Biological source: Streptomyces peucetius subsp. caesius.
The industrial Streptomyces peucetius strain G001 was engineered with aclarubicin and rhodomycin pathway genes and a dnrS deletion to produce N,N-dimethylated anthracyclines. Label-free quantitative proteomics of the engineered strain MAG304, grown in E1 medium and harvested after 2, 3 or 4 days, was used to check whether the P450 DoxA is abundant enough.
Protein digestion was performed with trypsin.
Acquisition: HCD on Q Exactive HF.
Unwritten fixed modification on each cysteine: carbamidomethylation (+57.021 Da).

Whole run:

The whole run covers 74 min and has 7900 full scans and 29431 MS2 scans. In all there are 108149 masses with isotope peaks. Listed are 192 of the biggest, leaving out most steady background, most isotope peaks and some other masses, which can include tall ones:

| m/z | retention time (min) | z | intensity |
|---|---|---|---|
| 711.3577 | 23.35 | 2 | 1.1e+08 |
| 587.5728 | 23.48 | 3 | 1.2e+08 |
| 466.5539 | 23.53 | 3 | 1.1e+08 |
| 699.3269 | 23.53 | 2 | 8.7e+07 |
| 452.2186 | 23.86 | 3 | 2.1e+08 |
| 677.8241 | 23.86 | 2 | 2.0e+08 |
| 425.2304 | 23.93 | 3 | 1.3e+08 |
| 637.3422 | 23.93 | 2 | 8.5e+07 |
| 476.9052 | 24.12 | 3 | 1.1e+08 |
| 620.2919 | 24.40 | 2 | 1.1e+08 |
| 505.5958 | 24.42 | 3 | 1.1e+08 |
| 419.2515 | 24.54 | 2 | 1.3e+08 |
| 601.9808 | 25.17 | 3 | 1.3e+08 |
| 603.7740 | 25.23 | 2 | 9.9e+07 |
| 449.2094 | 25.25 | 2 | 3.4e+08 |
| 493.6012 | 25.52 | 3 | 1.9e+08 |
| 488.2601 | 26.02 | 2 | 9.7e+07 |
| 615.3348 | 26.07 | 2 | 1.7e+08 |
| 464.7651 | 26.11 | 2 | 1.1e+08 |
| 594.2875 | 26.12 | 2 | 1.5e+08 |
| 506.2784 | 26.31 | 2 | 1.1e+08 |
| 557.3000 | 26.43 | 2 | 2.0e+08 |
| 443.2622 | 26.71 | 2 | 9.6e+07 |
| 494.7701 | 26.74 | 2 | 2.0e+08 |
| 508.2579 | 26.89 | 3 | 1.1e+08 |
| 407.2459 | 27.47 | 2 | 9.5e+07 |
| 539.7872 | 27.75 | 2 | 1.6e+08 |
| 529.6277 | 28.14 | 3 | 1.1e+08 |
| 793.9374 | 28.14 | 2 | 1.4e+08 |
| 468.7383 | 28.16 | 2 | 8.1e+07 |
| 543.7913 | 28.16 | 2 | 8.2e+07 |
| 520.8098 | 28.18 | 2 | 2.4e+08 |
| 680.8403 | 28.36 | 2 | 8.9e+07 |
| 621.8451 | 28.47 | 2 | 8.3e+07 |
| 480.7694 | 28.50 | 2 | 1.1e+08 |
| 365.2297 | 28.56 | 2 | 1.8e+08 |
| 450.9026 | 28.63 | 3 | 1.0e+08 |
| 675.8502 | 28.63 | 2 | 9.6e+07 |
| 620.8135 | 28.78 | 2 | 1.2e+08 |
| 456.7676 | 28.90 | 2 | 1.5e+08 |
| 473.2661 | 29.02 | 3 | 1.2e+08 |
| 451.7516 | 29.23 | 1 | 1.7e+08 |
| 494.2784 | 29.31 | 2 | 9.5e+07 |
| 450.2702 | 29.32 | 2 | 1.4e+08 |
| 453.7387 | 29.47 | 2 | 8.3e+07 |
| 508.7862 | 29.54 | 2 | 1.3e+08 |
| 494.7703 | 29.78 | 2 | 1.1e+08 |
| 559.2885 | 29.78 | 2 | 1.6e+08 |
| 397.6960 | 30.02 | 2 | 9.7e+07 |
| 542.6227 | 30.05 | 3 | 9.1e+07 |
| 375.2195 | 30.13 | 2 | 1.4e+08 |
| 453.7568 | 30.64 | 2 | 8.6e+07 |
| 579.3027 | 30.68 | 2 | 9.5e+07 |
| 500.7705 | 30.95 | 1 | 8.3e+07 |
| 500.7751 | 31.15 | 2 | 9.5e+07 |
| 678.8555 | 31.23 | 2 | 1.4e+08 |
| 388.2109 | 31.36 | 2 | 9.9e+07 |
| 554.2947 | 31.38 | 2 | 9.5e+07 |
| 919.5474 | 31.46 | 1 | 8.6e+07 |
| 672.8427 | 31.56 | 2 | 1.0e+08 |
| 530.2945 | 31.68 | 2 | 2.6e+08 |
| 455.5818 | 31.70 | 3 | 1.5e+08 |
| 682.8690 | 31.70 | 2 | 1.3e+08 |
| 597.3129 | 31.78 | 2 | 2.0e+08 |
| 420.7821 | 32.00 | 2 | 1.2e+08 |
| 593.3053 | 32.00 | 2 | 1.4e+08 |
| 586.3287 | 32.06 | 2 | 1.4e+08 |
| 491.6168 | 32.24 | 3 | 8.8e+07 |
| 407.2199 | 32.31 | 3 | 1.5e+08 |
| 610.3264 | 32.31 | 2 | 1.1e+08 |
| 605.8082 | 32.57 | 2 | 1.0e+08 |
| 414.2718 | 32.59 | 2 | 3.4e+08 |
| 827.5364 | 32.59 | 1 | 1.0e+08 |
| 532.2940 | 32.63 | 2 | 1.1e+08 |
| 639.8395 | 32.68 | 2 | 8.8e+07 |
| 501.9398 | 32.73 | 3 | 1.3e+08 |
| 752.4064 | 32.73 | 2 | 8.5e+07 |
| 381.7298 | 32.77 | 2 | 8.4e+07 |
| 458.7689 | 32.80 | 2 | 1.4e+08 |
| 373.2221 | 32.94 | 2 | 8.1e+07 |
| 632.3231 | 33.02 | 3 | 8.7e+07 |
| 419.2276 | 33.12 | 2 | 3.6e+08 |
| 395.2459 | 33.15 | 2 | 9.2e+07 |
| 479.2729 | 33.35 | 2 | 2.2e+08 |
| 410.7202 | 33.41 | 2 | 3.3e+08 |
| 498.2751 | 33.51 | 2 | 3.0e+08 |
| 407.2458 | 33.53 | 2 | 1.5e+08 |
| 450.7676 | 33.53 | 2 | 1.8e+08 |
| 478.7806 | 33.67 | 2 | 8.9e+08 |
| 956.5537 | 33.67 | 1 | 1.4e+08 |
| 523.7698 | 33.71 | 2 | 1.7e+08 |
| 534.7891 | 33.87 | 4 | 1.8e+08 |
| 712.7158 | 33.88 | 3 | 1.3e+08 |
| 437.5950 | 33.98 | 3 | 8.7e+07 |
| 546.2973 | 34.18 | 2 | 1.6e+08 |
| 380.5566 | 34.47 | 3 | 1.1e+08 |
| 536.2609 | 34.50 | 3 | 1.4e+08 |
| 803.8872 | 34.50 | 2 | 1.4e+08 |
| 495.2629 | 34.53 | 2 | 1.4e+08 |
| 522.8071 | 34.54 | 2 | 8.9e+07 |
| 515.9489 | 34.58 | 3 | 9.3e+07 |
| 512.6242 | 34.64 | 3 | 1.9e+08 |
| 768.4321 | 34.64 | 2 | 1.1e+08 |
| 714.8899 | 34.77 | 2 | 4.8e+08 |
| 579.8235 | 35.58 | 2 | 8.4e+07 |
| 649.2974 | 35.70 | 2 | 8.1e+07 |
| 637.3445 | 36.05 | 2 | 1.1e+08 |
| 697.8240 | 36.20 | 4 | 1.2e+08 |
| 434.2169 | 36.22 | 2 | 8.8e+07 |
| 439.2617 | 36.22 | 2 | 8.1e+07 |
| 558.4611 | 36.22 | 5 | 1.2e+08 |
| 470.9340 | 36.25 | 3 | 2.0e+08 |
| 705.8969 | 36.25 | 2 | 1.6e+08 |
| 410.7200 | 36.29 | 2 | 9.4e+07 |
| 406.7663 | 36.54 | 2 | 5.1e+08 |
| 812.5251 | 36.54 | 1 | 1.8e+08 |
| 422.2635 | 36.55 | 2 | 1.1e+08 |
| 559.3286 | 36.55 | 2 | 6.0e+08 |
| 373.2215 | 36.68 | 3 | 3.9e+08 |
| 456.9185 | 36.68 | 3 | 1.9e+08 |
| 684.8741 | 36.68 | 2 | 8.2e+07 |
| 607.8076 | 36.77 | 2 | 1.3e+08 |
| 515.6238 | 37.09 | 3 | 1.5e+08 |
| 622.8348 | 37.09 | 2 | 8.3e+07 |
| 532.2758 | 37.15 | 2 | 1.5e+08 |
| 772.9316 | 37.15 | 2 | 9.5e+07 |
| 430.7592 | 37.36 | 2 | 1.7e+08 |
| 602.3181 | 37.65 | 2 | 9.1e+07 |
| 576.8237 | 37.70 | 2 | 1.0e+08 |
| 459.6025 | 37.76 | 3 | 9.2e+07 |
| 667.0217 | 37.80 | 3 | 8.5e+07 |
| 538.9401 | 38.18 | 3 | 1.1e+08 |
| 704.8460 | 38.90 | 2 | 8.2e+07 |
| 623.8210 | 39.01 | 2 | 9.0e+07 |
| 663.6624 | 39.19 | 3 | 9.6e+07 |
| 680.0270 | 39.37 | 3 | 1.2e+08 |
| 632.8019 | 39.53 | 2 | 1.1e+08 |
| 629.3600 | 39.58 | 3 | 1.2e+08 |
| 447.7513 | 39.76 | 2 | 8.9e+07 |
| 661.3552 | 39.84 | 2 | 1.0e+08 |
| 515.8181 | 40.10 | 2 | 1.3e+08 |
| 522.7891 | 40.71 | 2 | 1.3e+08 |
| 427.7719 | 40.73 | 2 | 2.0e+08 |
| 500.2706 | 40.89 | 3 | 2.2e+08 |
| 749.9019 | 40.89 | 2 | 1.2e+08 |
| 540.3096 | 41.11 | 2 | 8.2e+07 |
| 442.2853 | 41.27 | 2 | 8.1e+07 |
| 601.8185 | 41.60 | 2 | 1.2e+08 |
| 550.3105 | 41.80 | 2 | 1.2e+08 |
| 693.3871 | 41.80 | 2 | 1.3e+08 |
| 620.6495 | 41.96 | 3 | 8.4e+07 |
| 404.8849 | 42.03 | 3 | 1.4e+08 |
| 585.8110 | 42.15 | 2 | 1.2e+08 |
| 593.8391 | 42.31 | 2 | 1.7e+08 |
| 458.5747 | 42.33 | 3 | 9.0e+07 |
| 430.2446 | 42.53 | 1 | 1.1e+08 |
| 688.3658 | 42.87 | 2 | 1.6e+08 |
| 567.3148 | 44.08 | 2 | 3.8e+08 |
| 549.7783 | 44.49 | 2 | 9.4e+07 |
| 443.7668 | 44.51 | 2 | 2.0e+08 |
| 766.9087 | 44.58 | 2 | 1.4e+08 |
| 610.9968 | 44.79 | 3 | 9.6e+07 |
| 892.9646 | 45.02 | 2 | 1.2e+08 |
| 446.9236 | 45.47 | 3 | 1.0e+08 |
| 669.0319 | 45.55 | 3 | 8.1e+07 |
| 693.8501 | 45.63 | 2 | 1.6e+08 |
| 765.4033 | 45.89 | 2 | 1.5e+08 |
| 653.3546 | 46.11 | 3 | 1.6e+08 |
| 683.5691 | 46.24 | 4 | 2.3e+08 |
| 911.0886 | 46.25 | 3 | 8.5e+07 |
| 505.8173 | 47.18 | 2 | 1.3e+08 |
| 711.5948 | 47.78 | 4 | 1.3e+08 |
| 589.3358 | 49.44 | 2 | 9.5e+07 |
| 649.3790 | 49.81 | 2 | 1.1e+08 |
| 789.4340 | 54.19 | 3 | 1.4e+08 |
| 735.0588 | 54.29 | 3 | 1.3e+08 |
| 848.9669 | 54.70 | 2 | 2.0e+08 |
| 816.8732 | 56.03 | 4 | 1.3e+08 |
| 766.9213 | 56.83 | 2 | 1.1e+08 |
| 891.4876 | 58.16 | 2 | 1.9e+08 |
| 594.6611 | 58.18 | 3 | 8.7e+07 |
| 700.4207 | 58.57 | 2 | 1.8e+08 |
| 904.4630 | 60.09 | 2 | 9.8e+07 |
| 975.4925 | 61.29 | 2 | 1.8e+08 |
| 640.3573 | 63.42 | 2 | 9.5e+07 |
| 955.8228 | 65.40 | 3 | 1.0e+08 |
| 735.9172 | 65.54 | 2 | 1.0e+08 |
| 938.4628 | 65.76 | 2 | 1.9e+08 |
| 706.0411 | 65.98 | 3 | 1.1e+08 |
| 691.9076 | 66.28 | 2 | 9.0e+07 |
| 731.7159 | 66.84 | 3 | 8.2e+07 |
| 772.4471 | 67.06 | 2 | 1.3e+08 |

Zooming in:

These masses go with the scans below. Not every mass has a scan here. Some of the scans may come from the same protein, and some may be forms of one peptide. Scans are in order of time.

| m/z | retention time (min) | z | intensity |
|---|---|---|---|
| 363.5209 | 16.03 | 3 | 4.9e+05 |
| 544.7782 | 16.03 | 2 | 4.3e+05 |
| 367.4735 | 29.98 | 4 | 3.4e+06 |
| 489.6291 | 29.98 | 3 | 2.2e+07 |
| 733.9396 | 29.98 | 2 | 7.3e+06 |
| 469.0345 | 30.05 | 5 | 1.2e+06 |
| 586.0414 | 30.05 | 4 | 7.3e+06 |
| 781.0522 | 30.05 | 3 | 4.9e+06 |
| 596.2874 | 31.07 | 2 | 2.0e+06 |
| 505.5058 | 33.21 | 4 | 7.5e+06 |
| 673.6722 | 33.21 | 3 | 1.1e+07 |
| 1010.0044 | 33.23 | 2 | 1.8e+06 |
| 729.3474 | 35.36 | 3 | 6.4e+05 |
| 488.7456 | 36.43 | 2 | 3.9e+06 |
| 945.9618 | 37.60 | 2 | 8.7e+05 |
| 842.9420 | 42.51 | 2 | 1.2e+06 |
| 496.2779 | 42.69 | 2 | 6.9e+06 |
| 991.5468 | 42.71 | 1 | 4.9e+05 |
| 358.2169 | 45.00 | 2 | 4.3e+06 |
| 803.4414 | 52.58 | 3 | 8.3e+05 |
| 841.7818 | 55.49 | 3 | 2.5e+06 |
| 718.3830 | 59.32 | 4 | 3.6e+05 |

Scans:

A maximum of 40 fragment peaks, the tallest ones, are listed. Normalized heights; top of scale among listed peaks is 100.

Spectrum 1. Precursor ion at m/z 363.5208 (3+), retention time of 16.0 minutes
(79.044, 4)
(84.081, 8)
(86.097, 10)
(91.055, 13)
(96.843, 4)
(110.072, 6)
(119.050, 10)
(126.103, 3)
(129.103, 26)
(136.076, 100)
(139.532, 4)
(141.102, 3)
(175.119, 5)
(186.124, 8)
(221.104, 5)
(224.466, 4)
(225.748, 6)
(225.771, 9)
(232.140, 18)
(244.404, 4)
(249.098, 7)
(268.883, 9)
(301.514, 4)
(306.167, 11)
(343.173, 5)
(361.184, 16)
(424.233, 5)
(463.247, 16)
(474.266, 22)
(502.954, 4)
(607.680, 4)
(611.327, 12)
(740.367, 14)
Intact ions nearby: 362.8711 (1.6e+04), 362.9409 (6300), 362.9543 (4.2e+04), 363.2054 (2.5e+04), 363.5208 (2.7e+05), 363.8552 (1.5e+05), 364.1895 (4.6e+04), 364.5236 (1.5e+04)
Candidates:
  YGKEHLEGR [99%]
Protein: NAD(P)/FAD-dependent oxidoreductase (OGH68_14210, A0ABY6I8F8)
Peaks accounted for: 84.081: immonium K-NH3, 86.097: immonium L/I, 110.072: immonium H, 136.076: immonium Y, 175.119: y1, 186.124: internal GK, 232.140: y2, 306.167: y5 2+, 343.173: y3-H2O, 361.184: y3, 463.247: y8 2+, 474.266: y4, 611.327: y5, 740.367: y6

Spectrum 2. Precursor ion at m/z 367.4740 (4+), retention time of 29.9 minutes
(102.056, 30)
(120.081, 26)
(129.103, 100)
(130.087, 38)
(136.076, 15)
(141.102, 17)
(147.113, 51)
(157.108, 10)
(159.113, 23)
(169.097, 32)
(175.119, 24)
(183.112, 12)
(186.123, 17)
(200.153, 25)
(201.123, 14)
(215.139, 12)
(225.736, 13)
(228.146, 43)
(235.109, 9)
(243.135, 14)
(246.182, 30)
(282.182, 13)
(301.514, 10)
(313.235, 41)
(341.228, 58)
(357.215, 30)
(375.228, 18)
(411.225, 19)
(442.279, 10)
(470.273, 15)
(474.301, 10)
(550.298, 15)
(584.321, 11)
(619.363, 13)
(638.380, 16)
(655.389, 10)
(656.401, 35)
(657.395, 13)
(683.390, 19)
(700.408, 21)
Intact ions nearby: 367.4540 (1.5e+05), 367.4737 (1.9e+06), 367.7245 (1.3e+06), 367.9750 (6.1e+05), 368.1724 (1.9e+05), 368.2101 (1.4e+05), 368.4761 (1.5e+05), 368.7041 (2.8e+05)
Candidates:
  RALENVKPALEVK [99%]
Peaks accounted for: 102.056: immonium E, 129.103: y1-H2O, 130.087: y1-NH3, 141.102: internal PA-CO, 147.113: y1, 169.097: internal PA, 200.153: a2, 215.139: internal LE-CO, 228.146: b2, 243.135: internal LE, 246.182: y2, 282.182: internal PAL, 313.235: a3, 341.228: b3, 357.215: y3-H2O, 375.228: y3, 411.225: internal PALE, 442.279: y8 2+, 470.273: b4, 584.321: b5, 638.380: y6-H2O, 655.389: a6, 656.401: y6, 683.390: b6

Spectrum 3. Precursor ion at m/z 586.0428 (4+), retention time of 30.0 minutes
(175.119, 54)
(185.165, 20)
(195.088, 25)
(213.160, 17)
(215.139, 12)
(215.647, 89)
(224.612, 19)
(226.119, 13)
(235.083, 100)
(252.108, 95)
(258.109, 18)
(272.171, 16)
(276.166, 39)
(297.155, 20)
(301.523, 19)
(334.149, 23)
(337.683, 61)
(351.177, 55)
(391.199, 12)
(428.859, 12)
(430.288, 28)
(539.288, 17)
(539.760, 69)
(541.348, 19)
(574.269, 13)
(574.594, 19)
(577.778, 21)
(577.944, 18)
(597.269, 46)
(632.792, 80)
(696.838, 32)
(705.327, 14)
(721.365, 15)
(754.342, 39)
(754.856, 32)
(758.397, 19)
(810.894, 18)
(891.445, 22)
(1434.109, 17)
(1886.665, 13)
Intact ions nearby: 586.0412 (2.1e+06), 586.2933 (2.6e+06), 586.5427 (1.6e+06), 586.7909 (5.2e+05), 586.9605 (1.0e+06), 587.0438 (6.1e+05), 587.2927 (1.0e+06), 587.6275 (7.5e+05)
Candidates:
  NHVLEQLDKADSTTDEDVRR [99%]
Protein: NAD(P)/FAD-dependent oxidoreductase (OGH68_14210, A0ABY6I8F8)
Peaks accounted for: 175.119: y1, 185.165: internal VL-CO, 213.160: internal VL, 215.647: y3 2+, 235.083: b2-NH3, 252.108: b2, 258.109: internal EQ, 297.155: b5 2+, 334.149: b3-NH3, 337.683: y5 2+, 351.177: b3, 430.288: y3, 539.288: b9 2+, 539.760: y9 2+, 597.269: y10 2+, 632.792: y11 2+, 696.838: y12 2+, 721.365: b6, 810.894: y14 2+

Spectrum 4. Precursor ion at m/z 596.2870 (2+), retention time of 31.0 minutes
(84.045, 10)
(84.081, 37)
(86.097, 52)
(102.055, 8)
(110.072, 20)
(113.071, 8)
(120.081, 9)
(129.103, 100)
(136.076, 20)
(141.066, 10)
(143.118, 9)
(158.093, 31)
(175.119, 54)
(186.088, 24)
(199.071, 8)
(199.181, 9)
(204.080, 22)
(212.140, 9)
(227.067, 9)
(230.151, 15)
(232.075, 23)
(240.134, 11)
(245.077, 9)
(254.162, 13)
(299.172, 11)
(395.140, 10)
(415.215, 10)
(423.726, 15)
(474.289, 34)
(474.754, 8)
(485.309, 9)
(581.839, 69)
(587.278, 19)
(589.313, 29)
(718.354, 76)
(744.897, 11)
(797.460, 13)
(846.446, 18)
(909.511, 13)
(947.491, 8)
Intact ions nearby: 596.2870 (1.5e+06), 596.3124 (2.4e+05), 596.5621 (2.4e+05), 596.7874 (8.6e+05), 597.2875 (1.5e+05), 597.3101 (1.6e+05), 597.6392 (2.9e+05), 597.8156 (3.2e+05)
Candidates:
  EDTKEDWLR [99%]
Peaks accounted for: 84.045: immonium E-H2O, 84.081: immonium K-NH3, 86.097: immonium L/I, 102.055: a1, 158.093: y1-NH3, 175.119: y1, 212.140: internal TK-H2O, 227.067: b2-H2O, 230.151: internal TK, 245.077: b2, 415.215: y6-NH3 2+, 423.726: y6 2+, 474.289: y3, 587.278: parent-H2O 2+, 589.313: y4, 718.354: y5, 846.446: y6, 947.491: y7

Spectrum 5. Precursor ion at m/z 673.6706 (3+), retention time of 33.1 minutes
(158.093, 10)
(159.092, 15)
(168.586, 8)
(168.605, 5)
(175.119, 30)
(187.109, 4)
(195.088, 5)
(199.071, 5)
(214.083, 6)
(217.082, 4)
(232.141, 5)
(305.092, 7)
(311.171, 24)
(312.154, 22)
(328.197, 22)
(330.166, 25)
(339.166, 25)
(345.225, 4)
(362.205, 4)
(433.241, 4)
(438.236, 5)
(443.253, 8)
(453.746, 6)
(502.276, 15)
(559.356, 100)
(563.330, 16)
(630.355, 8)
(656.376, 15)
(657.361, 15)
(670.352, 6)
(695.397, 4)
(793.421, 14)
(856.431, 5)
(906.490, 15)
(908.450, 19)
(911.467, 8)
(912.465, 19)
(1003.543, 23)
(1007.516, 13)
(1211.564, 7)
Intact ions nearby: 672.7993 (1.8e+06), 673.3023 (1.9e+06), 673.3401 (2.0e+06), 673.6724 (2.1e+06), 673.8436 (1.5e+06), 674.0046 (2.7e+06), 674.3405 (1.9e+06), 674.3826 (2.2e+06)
Candidates:
  KAGVENAWCPPNAQHALR [90%]
Protein: NAD(P)/FAD-dependent oxidoreductase (OGH68_14210, A0ABY6I8F8)
Peaks accounted for: 158.093: y1-NH3, 159.092: immonium W, 175.119: y1, 453.746: y8 2+, 502.276: y9 2+, 670.352: b7, 695.397: y6, 856.431: b8, 906.490: y8, 1003.543: y9

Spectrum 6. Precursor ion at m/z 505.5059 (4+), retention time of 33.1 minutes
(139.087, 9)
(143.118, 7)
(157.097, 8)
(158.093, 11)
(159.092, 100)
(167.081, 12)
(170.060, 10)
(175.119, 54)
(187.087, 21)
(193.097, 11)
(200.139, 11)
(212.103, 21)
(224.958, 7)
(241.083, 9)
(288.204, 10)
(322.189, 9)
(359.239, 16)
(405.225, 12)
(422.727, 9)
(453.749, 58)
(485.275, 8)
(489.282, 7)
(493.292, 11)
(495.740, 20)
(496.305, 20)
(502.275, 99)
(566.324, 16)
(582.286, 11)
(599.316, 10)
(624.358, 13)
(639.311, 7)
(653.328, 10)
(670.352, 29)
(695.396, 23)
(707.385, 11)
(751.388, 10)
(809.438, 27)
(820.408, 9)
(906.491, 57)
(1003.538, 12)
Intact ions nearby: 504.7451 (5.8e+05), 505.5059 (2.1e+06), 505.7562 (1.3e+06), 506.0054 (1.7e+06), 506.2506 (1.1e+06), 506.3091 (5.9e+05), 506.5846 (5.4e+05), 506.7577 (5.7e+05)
Same neutral mass as scan 5, in a different charge state and at about the same time. The peaks in common include that scan's b7, y1, y6, y8, y8 2+, y9 and y9 2+.
Candidates:
  KAGVENAWCPPNAQHALR [99%]
Protein: NAD(P)/FAD-dependent oxidoreductase (OGH68_14210, A0ABY6I8F8)
Peaks accounted for: 157.097: internal GV, 158.093: y1-NH3, 159.092: immonium W, 175.119: y1, 200.139: b2, 212.103: internal PN, 288.204: y2, 322.189: internal HAL, 359.239: y3, 405.225: y7 2+, 453.749: y8 2+, 485.275: b5, 502.275: y9 2+, 582.286: y10 2+, 599.316: b6, 624.358: y5, 653.328: b7-NH3, 670.352: b7, 695.396: y6, 809.438: y7, 906.491: y8, 1003.538: y9

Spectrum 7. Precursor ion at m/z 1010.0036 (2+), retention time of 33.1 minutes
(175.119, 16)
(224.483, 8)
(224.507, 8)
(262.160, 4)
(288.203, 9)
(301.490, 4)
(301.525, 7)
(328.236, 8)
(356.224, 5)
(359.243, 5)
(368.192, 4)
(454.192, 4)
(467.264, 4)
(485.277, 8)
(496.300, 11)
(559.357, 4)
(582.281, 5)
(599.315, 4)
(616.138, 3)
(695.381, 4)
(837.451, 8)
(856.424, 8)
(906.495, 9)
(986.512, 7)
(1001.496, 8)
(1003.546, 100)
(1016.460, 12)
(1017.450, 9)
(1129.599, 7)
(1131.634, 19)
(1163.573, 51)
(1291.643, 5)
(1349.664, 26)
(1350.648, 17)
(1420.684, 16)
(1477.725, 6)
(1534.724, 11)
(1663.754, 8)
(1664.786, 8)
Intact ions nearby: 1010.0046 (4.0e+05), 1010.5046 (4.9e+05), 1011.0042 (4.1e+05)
The same neutral mass as scan 6, at another charge and at about the same time. Recurring here: that scan's b6, y1, y2, y3, y6, y8, y9 and y10 2+.
Candidates:
  KAGVENAWCPPNAQHALR [99%]
Protein: NAD(P)/FAD-dependent oxidoreductase (OGH68_14210, A0ABY6I8F8)
Peaks accounted for: 175.119: y1, 288.203: y2, 328.236: a4, 356.224: b4, 359.243: y3, 467.264: b5-H2O, 485.277: b5, 496.300: y4, 582.281: y10 2+, 599.315: b6, 695.381: y6, 856.424: b8, 906.495: y8, 986.512: y9-NH3, 1001.496: parent-NH3 2+, 1003.546: y9, 1016.460: b9, 1163.573: y10, 1349.664: y11, 1420.684: y12, 1534.724: y13, 1663.754: y14

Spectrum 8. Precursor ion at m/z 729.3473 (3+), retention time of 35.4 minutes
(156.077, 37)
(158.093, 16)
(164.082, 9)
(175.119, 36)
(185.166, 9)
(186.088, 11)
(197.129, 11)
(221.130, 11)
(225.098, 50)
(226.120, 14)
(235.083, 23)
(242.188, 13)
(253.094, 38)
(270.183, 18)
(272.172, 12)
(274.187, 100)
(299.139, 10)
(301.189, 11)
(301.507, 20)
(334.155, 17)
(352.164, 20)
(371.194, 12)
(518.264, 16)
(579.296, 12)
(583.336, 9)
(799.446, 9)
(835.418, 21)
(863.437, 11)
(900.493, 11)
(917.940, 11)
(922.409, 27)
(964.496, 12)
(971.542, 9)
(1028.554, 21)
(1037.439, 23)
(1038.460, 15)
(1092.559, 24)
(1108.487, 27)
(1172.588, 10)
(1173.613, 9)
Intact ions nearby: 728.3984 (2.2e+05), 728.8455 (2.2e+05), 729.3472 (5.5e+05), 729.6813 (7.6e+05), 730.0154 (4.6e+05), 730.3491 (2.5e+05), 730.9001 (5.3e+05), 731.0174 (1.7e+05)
Candidates:
  N[Deamidated]HVLEQLDKADSTTDEDVR [98%]
Protein: NAD(P)/FAD-dependent oxidoreductase (OGH68_14210, A0ABY6I8F8)
Peaks accounted for: 158.093: y1-NH3, 175.119: y1, 225.098: a2, 235.083: b2-H2O, 253.094: b2, 274.187: y2, 334.155: b3-H2O, 352.164: b3, 371.194: internal LEQ, 518.264: y4, 835.418: b7, 917.940: y16 2+, 922.409: y8, 1037.439: y9, 1108.487: y10

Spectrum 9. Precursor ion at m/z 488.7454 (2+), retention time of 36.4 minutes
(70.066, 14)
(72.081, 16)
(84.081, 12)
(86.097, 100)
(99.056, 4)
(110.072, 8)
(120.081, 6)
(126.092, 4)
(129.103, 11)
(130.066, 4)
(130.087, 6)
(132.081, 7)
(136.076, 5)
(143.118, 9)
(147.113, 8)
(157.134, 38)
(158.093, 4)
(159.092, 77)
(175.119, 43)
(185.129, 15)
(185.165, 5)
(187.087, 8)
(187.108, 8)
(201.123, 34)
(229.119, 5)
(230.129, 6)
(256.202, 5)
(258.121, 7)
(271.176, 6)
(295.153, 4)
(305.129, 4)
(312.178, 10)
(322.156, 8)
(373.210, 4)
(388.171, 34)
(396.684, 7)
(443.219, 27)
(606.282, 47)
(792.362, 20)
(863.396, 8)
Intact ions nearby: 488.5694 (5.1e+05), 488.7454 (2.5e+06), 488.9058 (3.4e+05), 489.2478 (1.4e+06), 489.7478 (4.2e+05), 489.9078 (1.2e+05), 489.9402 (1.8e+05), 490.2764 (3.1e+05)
Candidates:
  LAWYMHR [99%]
Protein: NAD(P)/FAD-dependent oxidoreductase (OGH68_14210, A0ABY6I8F8)
Peaks accounted for: 86.097: immonium L/I, 110.072: immonium H, 136.076: immonium Y, 157.134: a2, 158.093: y1-NH3, 159.092: immonium W, 175.119: y1, 185.129: b2, 295.153: y2-NH3, 312.178: y2, 388.171: y5-NH3 2+, 396.684: y5 2+, 443.219: y3, 606.282: y4, 792.362: y5, 863.396: y6

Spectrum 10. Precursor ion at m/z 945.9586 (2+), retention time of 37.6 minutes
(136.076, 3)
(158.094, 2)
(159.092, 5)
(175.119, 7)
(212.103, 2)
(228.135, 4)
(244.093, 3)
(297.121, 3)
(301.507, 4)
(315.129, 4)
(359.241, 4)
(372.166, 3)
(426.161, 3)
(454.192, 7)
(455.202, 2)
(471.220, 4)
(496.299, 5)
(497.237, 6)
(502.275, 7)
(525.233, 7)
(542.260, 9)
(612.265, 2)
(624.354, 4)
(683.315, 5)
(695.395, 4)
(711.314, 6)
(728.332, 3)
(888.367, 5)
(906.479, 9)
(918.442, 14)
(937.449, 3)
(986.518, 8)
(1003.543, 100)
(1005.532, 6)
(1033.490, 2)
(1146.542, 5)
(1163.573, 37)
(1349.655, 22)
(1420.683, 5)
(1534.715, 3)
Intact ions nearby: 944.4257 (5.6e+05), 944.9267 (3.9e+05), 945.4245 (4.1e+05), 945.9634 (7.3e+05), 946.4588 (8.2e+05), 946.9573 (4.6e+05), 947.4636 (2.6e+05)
Against scan 5, the neutral mass is about 128.09 Da lighter. The peaks in common include that scan's y1, y6, y9 and y9 2+. Shifted by that mass: that scan's b7 to 542.260 (b6 here), b8 to 728.332 (b7 here).
Candidates:
  AGVENAWCPPNAQHALR [99%]
Protein: NAD(P)/FAD-dependent oxidoreductase (OGH68_14210, A0ABY6I8F8)
Peaks accounted for: 158.094: y1-NH3, 159.092: immonium W, 175.119: y1, 212.103: internal PN, 228.135: b3, 244.093: internal EN, 297.121: internal ENA-H2O, 315.129: internal ENA, 359.241: y3, 372.166: internal NAW, 454.192: b5-NH3, 471.220: b5, 496.299: y4, 502.275: y9 2+, 525.233: b6-NH3, 542.260: b6, 624.354: y5, 695.395: y6, 711.314: b7-NH3, 728.332: b7, 888.367: b8, 937.449: parent-NH3 2+, 986.518: y9-NH3, 1003.543: y9, 1146.542: y10-NH3, 1163.573: y10, 1349.655: y11, 1420.683: y12

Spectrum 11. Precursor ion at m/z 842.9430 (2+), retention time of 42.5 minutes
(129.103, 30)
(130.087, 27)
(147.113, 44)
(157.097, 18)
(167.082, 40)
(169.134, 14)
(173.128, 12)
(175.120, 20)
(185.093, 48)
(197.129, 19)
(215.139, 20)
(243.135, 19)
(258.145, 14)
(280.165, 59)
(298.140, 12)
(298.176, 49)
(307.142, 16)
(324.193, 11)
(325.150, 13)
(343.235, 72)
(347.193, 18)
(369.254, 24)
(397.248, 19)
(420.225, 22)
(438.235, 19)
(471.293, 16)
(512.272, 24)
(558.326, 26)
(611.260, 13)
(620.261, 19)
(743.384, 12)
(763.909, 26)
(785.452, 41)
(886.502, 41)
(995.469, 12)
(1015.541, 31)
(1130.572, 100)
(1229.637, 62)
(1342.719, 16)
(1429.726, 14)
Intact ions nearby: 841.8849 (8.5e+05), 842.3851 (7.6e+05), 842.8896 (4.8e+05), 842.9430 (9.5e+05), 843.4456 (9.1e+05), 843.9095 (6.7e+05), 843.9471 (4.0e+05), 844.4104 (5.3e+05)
Candidates:
  SAPSLVDETGGLSGAPVK [99%]
Peaks accounted for: 129.103: y1-H2O, 130.087: y1-NH3, 147.113: y1, 157.097: internal PS-CO, 167.082: internal PS-H2O, 169.134: internal PV-CO, 185.093: internal PS, 197.129: internal PV, 258.145: internal GLS, 280.165: internal PSL-H2O, 298.176: internal PSL, 325.150: b4-H2O, 343.235: y3, 397.248: y4-NH3, 438.235: b5-H2O, 471.293: y5, 512.272: internal PSLVD, 558.326: y6, 763.909: y16 2+, 785.452: y9, 886.502: y10, 1015.541: y11, 1130.572: y12, 1229.637: y13, 1342.719: y14

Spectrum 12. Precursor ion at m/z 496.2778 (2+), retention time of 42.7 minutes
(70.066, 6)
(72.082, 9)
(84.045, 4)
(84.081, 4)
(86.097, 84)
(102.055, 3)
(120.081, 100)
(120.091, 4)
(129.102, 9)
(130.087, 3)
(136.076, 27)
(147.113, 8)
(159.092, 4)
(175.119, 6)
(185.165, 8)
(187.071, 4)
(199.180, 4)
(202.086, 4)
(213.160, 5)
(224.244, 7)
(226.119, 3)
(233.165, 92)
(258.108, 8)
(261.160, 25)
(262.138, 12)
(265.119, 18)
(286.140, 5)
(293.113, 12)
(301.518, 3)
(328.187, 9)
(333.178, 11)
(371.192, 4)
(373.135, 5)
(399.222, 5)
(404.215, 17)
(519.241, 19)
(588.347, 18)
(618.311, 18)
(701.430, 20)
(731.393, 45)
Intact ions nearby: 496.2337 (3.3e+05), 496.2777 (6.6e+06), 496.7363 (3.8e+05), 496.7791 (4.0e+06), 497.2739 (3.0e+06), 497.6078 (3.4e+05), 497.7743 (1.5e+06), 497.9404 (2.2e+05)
Candidates:
  FILVDAADK [99%]
Protein: NAD(P)/FAD-dependent oxidoreductase (OGH68_14210, A0ABY6I8F8)
Peaks accounted for: 72.082: immonium V, 84.081: immonium K-NH3, 86.097: immonium L/I, 120.081: immonium F, 129.102: y1-H2O, 130.087: y1-NH3, 147.113: y1, 185.165: internal LV-CO, 187.071: internal DA, 213.160: internal LV, 233.165: a2, 258.108: internal DAA, 261.160: b2, 262.138: y2, 286.140: internal VDA, 328.187: internal LVD, 333.178: y3, 373.135: internal DAAD, 399.222: internal LVDA, 404.215: y4, 519.241: y5, 588.347: b5, 618.311: y6, 731.393: y7

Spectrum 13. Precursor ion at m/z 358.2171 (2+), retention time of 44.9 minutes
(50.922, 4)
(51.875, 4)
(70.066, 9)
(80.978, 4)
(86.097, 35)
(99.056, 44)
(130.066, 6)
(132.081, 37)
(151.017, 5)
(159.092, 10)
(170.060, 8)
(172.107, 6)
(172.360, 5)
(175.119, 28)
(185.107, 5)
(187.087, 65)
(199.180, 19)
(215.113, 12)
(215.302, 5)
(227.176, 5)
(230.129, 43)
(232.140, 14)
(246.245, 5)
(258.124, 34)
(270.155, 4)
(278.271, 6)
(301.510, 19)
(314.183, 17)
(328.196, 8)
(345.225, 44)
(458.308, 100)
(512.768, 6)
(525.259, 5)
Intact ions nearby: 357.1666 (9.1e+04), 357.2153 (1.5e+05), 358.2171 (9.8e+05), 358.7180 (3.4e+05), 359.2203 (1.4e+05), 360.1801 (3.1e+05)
Candidates: none found

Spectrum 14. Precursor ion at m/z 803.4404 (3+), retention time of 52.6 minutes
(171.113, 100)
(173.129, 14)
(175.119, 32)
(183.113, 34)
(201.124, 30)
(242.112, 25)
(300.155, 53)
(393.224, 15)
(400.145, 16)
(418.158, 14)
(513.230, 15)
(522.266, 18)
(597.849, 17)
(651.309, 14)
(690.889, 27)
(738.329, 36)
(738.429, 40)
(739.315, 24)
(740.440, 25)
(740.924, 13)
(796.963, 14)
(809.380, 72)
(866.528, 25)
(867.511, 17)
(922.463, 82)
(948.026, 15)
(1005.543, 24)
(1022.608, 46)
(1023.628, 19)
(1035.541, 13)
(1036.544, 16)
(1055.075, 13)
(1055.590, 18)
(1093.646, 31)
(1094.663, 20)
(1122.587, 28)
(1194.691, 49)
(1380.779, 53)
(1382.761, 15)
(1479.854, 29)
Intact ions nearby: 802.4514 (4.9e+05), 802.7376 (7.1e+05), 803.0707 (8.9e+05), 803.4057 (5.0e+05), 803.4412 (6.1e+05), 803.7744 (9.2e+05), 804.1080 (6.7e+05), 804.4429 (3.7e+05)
Candidates:
  GLEVDSNTIVWTAGVKPNPALAR [99%]
Protein: NAD(P)/FAD-dependent oxidoreductase (OGH68_14210, A0ABY6I8F8)
Peaks accounted for: 171.113: b2, 175.119: y1, 300.155: b3, 418.158: internal DSNT, 597.849: y12 2+, 690.889: y13 2+, 738.429: y7, 796.963: y15 2+, 866.528: y8, 948.026: y18 2+, 1005.543: y19 2+, 1022.608: y10, 1055.075: y20 2+, 1093.646: y11, 1194.691: y12, 1380.779: y13, 1479.854: y14

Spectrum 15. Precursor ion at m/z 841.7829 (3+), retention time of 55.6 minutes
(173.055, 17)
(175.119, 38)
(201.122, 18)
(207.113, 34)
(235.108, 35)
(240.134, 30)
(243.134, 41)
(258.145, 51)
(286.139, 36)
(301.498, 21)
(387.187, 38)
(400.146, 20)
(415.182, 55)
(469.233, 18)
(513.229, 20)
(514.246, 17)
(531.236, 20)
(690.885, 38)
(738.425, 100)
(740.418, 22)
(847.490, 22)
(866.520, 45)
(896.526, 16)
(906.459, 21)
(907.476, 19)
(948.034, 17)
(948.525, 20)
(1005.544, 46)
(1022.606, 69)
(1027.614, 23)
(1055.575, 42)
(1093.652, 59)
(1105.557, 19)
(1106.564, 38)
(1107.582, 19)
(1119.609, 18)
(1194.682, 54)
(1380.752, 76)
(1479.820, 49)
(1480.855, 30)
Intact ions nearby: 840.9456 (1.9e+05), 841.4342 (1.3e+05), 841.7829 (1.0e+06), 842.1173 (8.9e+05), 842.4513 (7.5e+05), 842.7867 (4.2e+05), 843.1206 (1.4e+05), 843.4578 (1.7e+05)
Relative to scan 14, this peptide measures about 115.03 Da heavier. Recurring here: that scan's y8, y10, y11, y12, y13, y13 2+, y18 2+ and y19 2+. Shifted by that mass: that scan's b2 to 286.139 (b3 here), b3 to 415.182 (b4 here).
Candidates:
  N[Deamidated]GLEVDSNTIVWTAGVKPNPALAR [95%]
Protein: NAD(P)/FAD-dependent oxidoreductase (OGH68_14210, A0ABY6I8F8)
Peaks accounted for: 173.055: b2, 175.119: y1, 243.134: internal LE, 258.145: a3, 286.139: b3, 387.187: a4, 415.182: b4, 514.246: b5, 690.885: y13 2+, 738.425: y7, 740.418: y14 2+, 847.490: y16 2+, 866.520: y8, 948.034: y18 2+, 1005.544: y19 2+, 1022.606: y10, 1093.652: y11, 1119.609: y21 2+, 1194.682: y12, 1380.752: y13, 1479.820: y14

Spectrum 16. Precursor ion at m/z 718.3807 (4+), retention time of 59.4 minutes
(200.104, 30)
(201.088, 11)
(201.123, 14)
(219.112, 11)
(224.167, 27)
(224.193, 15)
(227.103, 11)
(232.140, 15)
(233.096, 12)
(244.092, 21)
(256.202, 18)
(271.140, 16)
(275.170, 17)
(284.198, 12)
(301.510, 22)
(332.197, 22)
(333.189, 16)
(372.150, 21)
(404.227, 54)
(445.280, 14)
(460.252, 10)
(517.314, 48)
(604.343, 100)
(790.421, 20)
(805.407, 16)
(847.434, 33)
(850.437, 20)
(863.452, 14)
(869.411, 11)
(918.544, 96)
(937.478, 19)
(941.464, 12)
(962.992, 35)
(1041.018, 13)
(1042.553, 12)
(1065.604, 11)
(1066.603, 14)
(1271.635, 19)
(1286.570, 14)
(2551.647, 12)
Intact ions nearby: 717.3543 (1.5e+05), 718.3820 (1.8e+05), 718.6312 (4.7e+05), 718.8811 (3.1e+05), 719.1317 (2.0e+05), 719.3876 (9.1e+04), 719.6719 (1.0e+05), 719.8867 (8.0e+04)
Candidates:
  AQAAALLSHAEAHPGLALSDVGWSLATGR [90%]
Peaks accounted for: 200.104: b2, 201.088: internal AE, 201.123: internal LS, 232.140: y2, 271.140: b3, 333.189: y3, 404.227: y4, 517.314: y5, 604.343: y6, 790.421: y7, 847.434: y8, 962.992: b20 2+, 1271.635: b13

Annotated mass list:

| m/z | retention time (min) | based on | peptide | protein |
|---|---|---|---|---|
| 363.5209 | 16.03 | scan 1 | YGKEHLEGR | NAD(P)/FAD-dependent oxidoreductase (A0ABY6I8F8) |
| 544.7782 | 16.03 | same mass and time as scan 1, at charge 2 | YGKEHLEGR | NAD(P)/FAD-dependent oxidoreductase (A0ABY6I8F8) |
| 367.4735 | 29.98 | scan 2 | RALENVKPALEVK | - |
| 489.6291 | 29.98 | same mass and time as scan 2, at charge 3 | RALENVKPALEVK | - |
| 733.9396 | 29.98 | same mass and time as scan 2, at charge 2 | RALENVKPALEVK | - |
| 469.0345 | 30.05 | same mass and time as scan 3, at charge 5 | NHVLEQLDKADSTTDEDVRR | NAD(P)/FAD-dependent oxidoreductase (A0ABY6I8F8) |
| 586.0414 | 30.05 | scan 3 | NHVLEQLDKADSTTDEDVRR | NAD(P)/FAD-dependent oxidoreductase (A0ABY6I8F8) |
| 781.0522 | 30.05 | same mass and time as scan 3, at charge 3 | NHVLEQLDKADSTTDEDVRR | NAD(P)/FAD-dependent oxidoreductase (A0ABY6I8F8) |
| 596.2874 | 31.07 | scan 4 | EDTKEDWLR | - |
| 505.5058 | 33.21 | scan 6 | KAGVENAWCPPNAQHALR | NAD(P)/FAD-dependent oxidoreductase (A0ABY6I8F8) |
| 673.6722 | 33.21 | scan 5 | KAGVENAWCPPNAQHALR | NAD(P)/FAD-dependent oxidoreductase (A0ABY6I8F8) |
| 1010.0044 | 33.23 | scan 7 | KAGVENAWCPPNAQHALR | NAD(P)/FAD-dependent oxidoreductase (A0ABY6I8F8) |
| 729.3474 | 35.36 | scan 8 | N[Deamidated]HVLEQLDKADSTTDEDVR | NAD(P)/FAD-dependent oxidoreductase (A0ABY6I8F8) |
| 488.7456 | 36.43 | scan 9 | LAWYMHR | NAD(P)/FAD-dependent oxidoreductase (A0ABY6I8F8) |
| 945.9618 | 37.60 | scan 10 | AGVENAWCPPNAQHALR | NAD(P)/FAD-dependent oxidoreductase (A0ABY6I8F8) |
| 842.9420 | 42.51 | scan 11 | SAPSLVDETGGLSGAPVK | - |
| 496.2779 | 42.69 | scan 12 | FILVDAADK | NAD(P)/FAD-dependent oxidoreductase (A0ABY6I8F8) |
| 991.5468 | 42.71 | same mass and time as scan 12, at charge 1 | FILVDAADK | NAD(P)/FAD-dependent oxidoreductase (A0ABY6I8F8) |
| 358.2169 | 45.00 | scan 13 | not assigned | - |
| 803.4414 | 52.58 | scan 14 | GLEVDSNTIVWTAGVKPNPALAR | NAD(P)/FAD-dependent oxidoreductase (A0ABY6I8F8) |
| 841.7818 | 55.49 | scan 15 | N[Deamidated]GLEVDSNTIVWTAGVKPNPALAR | NAD(P)/FAD-dependent oxidoreductase (A0ABY6I8F8) |
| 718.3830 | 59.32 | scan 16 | AQAAALLSHAEAHPGLALSDVGWSLATGR | - |

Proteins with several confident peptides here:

- Scans 1, 3, 5, 6, 7, 8, 9, 10, 12, 14 and 15: 9 peptides of NAD(P)/FAD-dependent oxidoreductase (OGH68_14210, A0ABY6I8F8). These scans cover residues 143-162, 204-212, 224-232, 254-277, 318-335 and 389-395 of its 459 residues.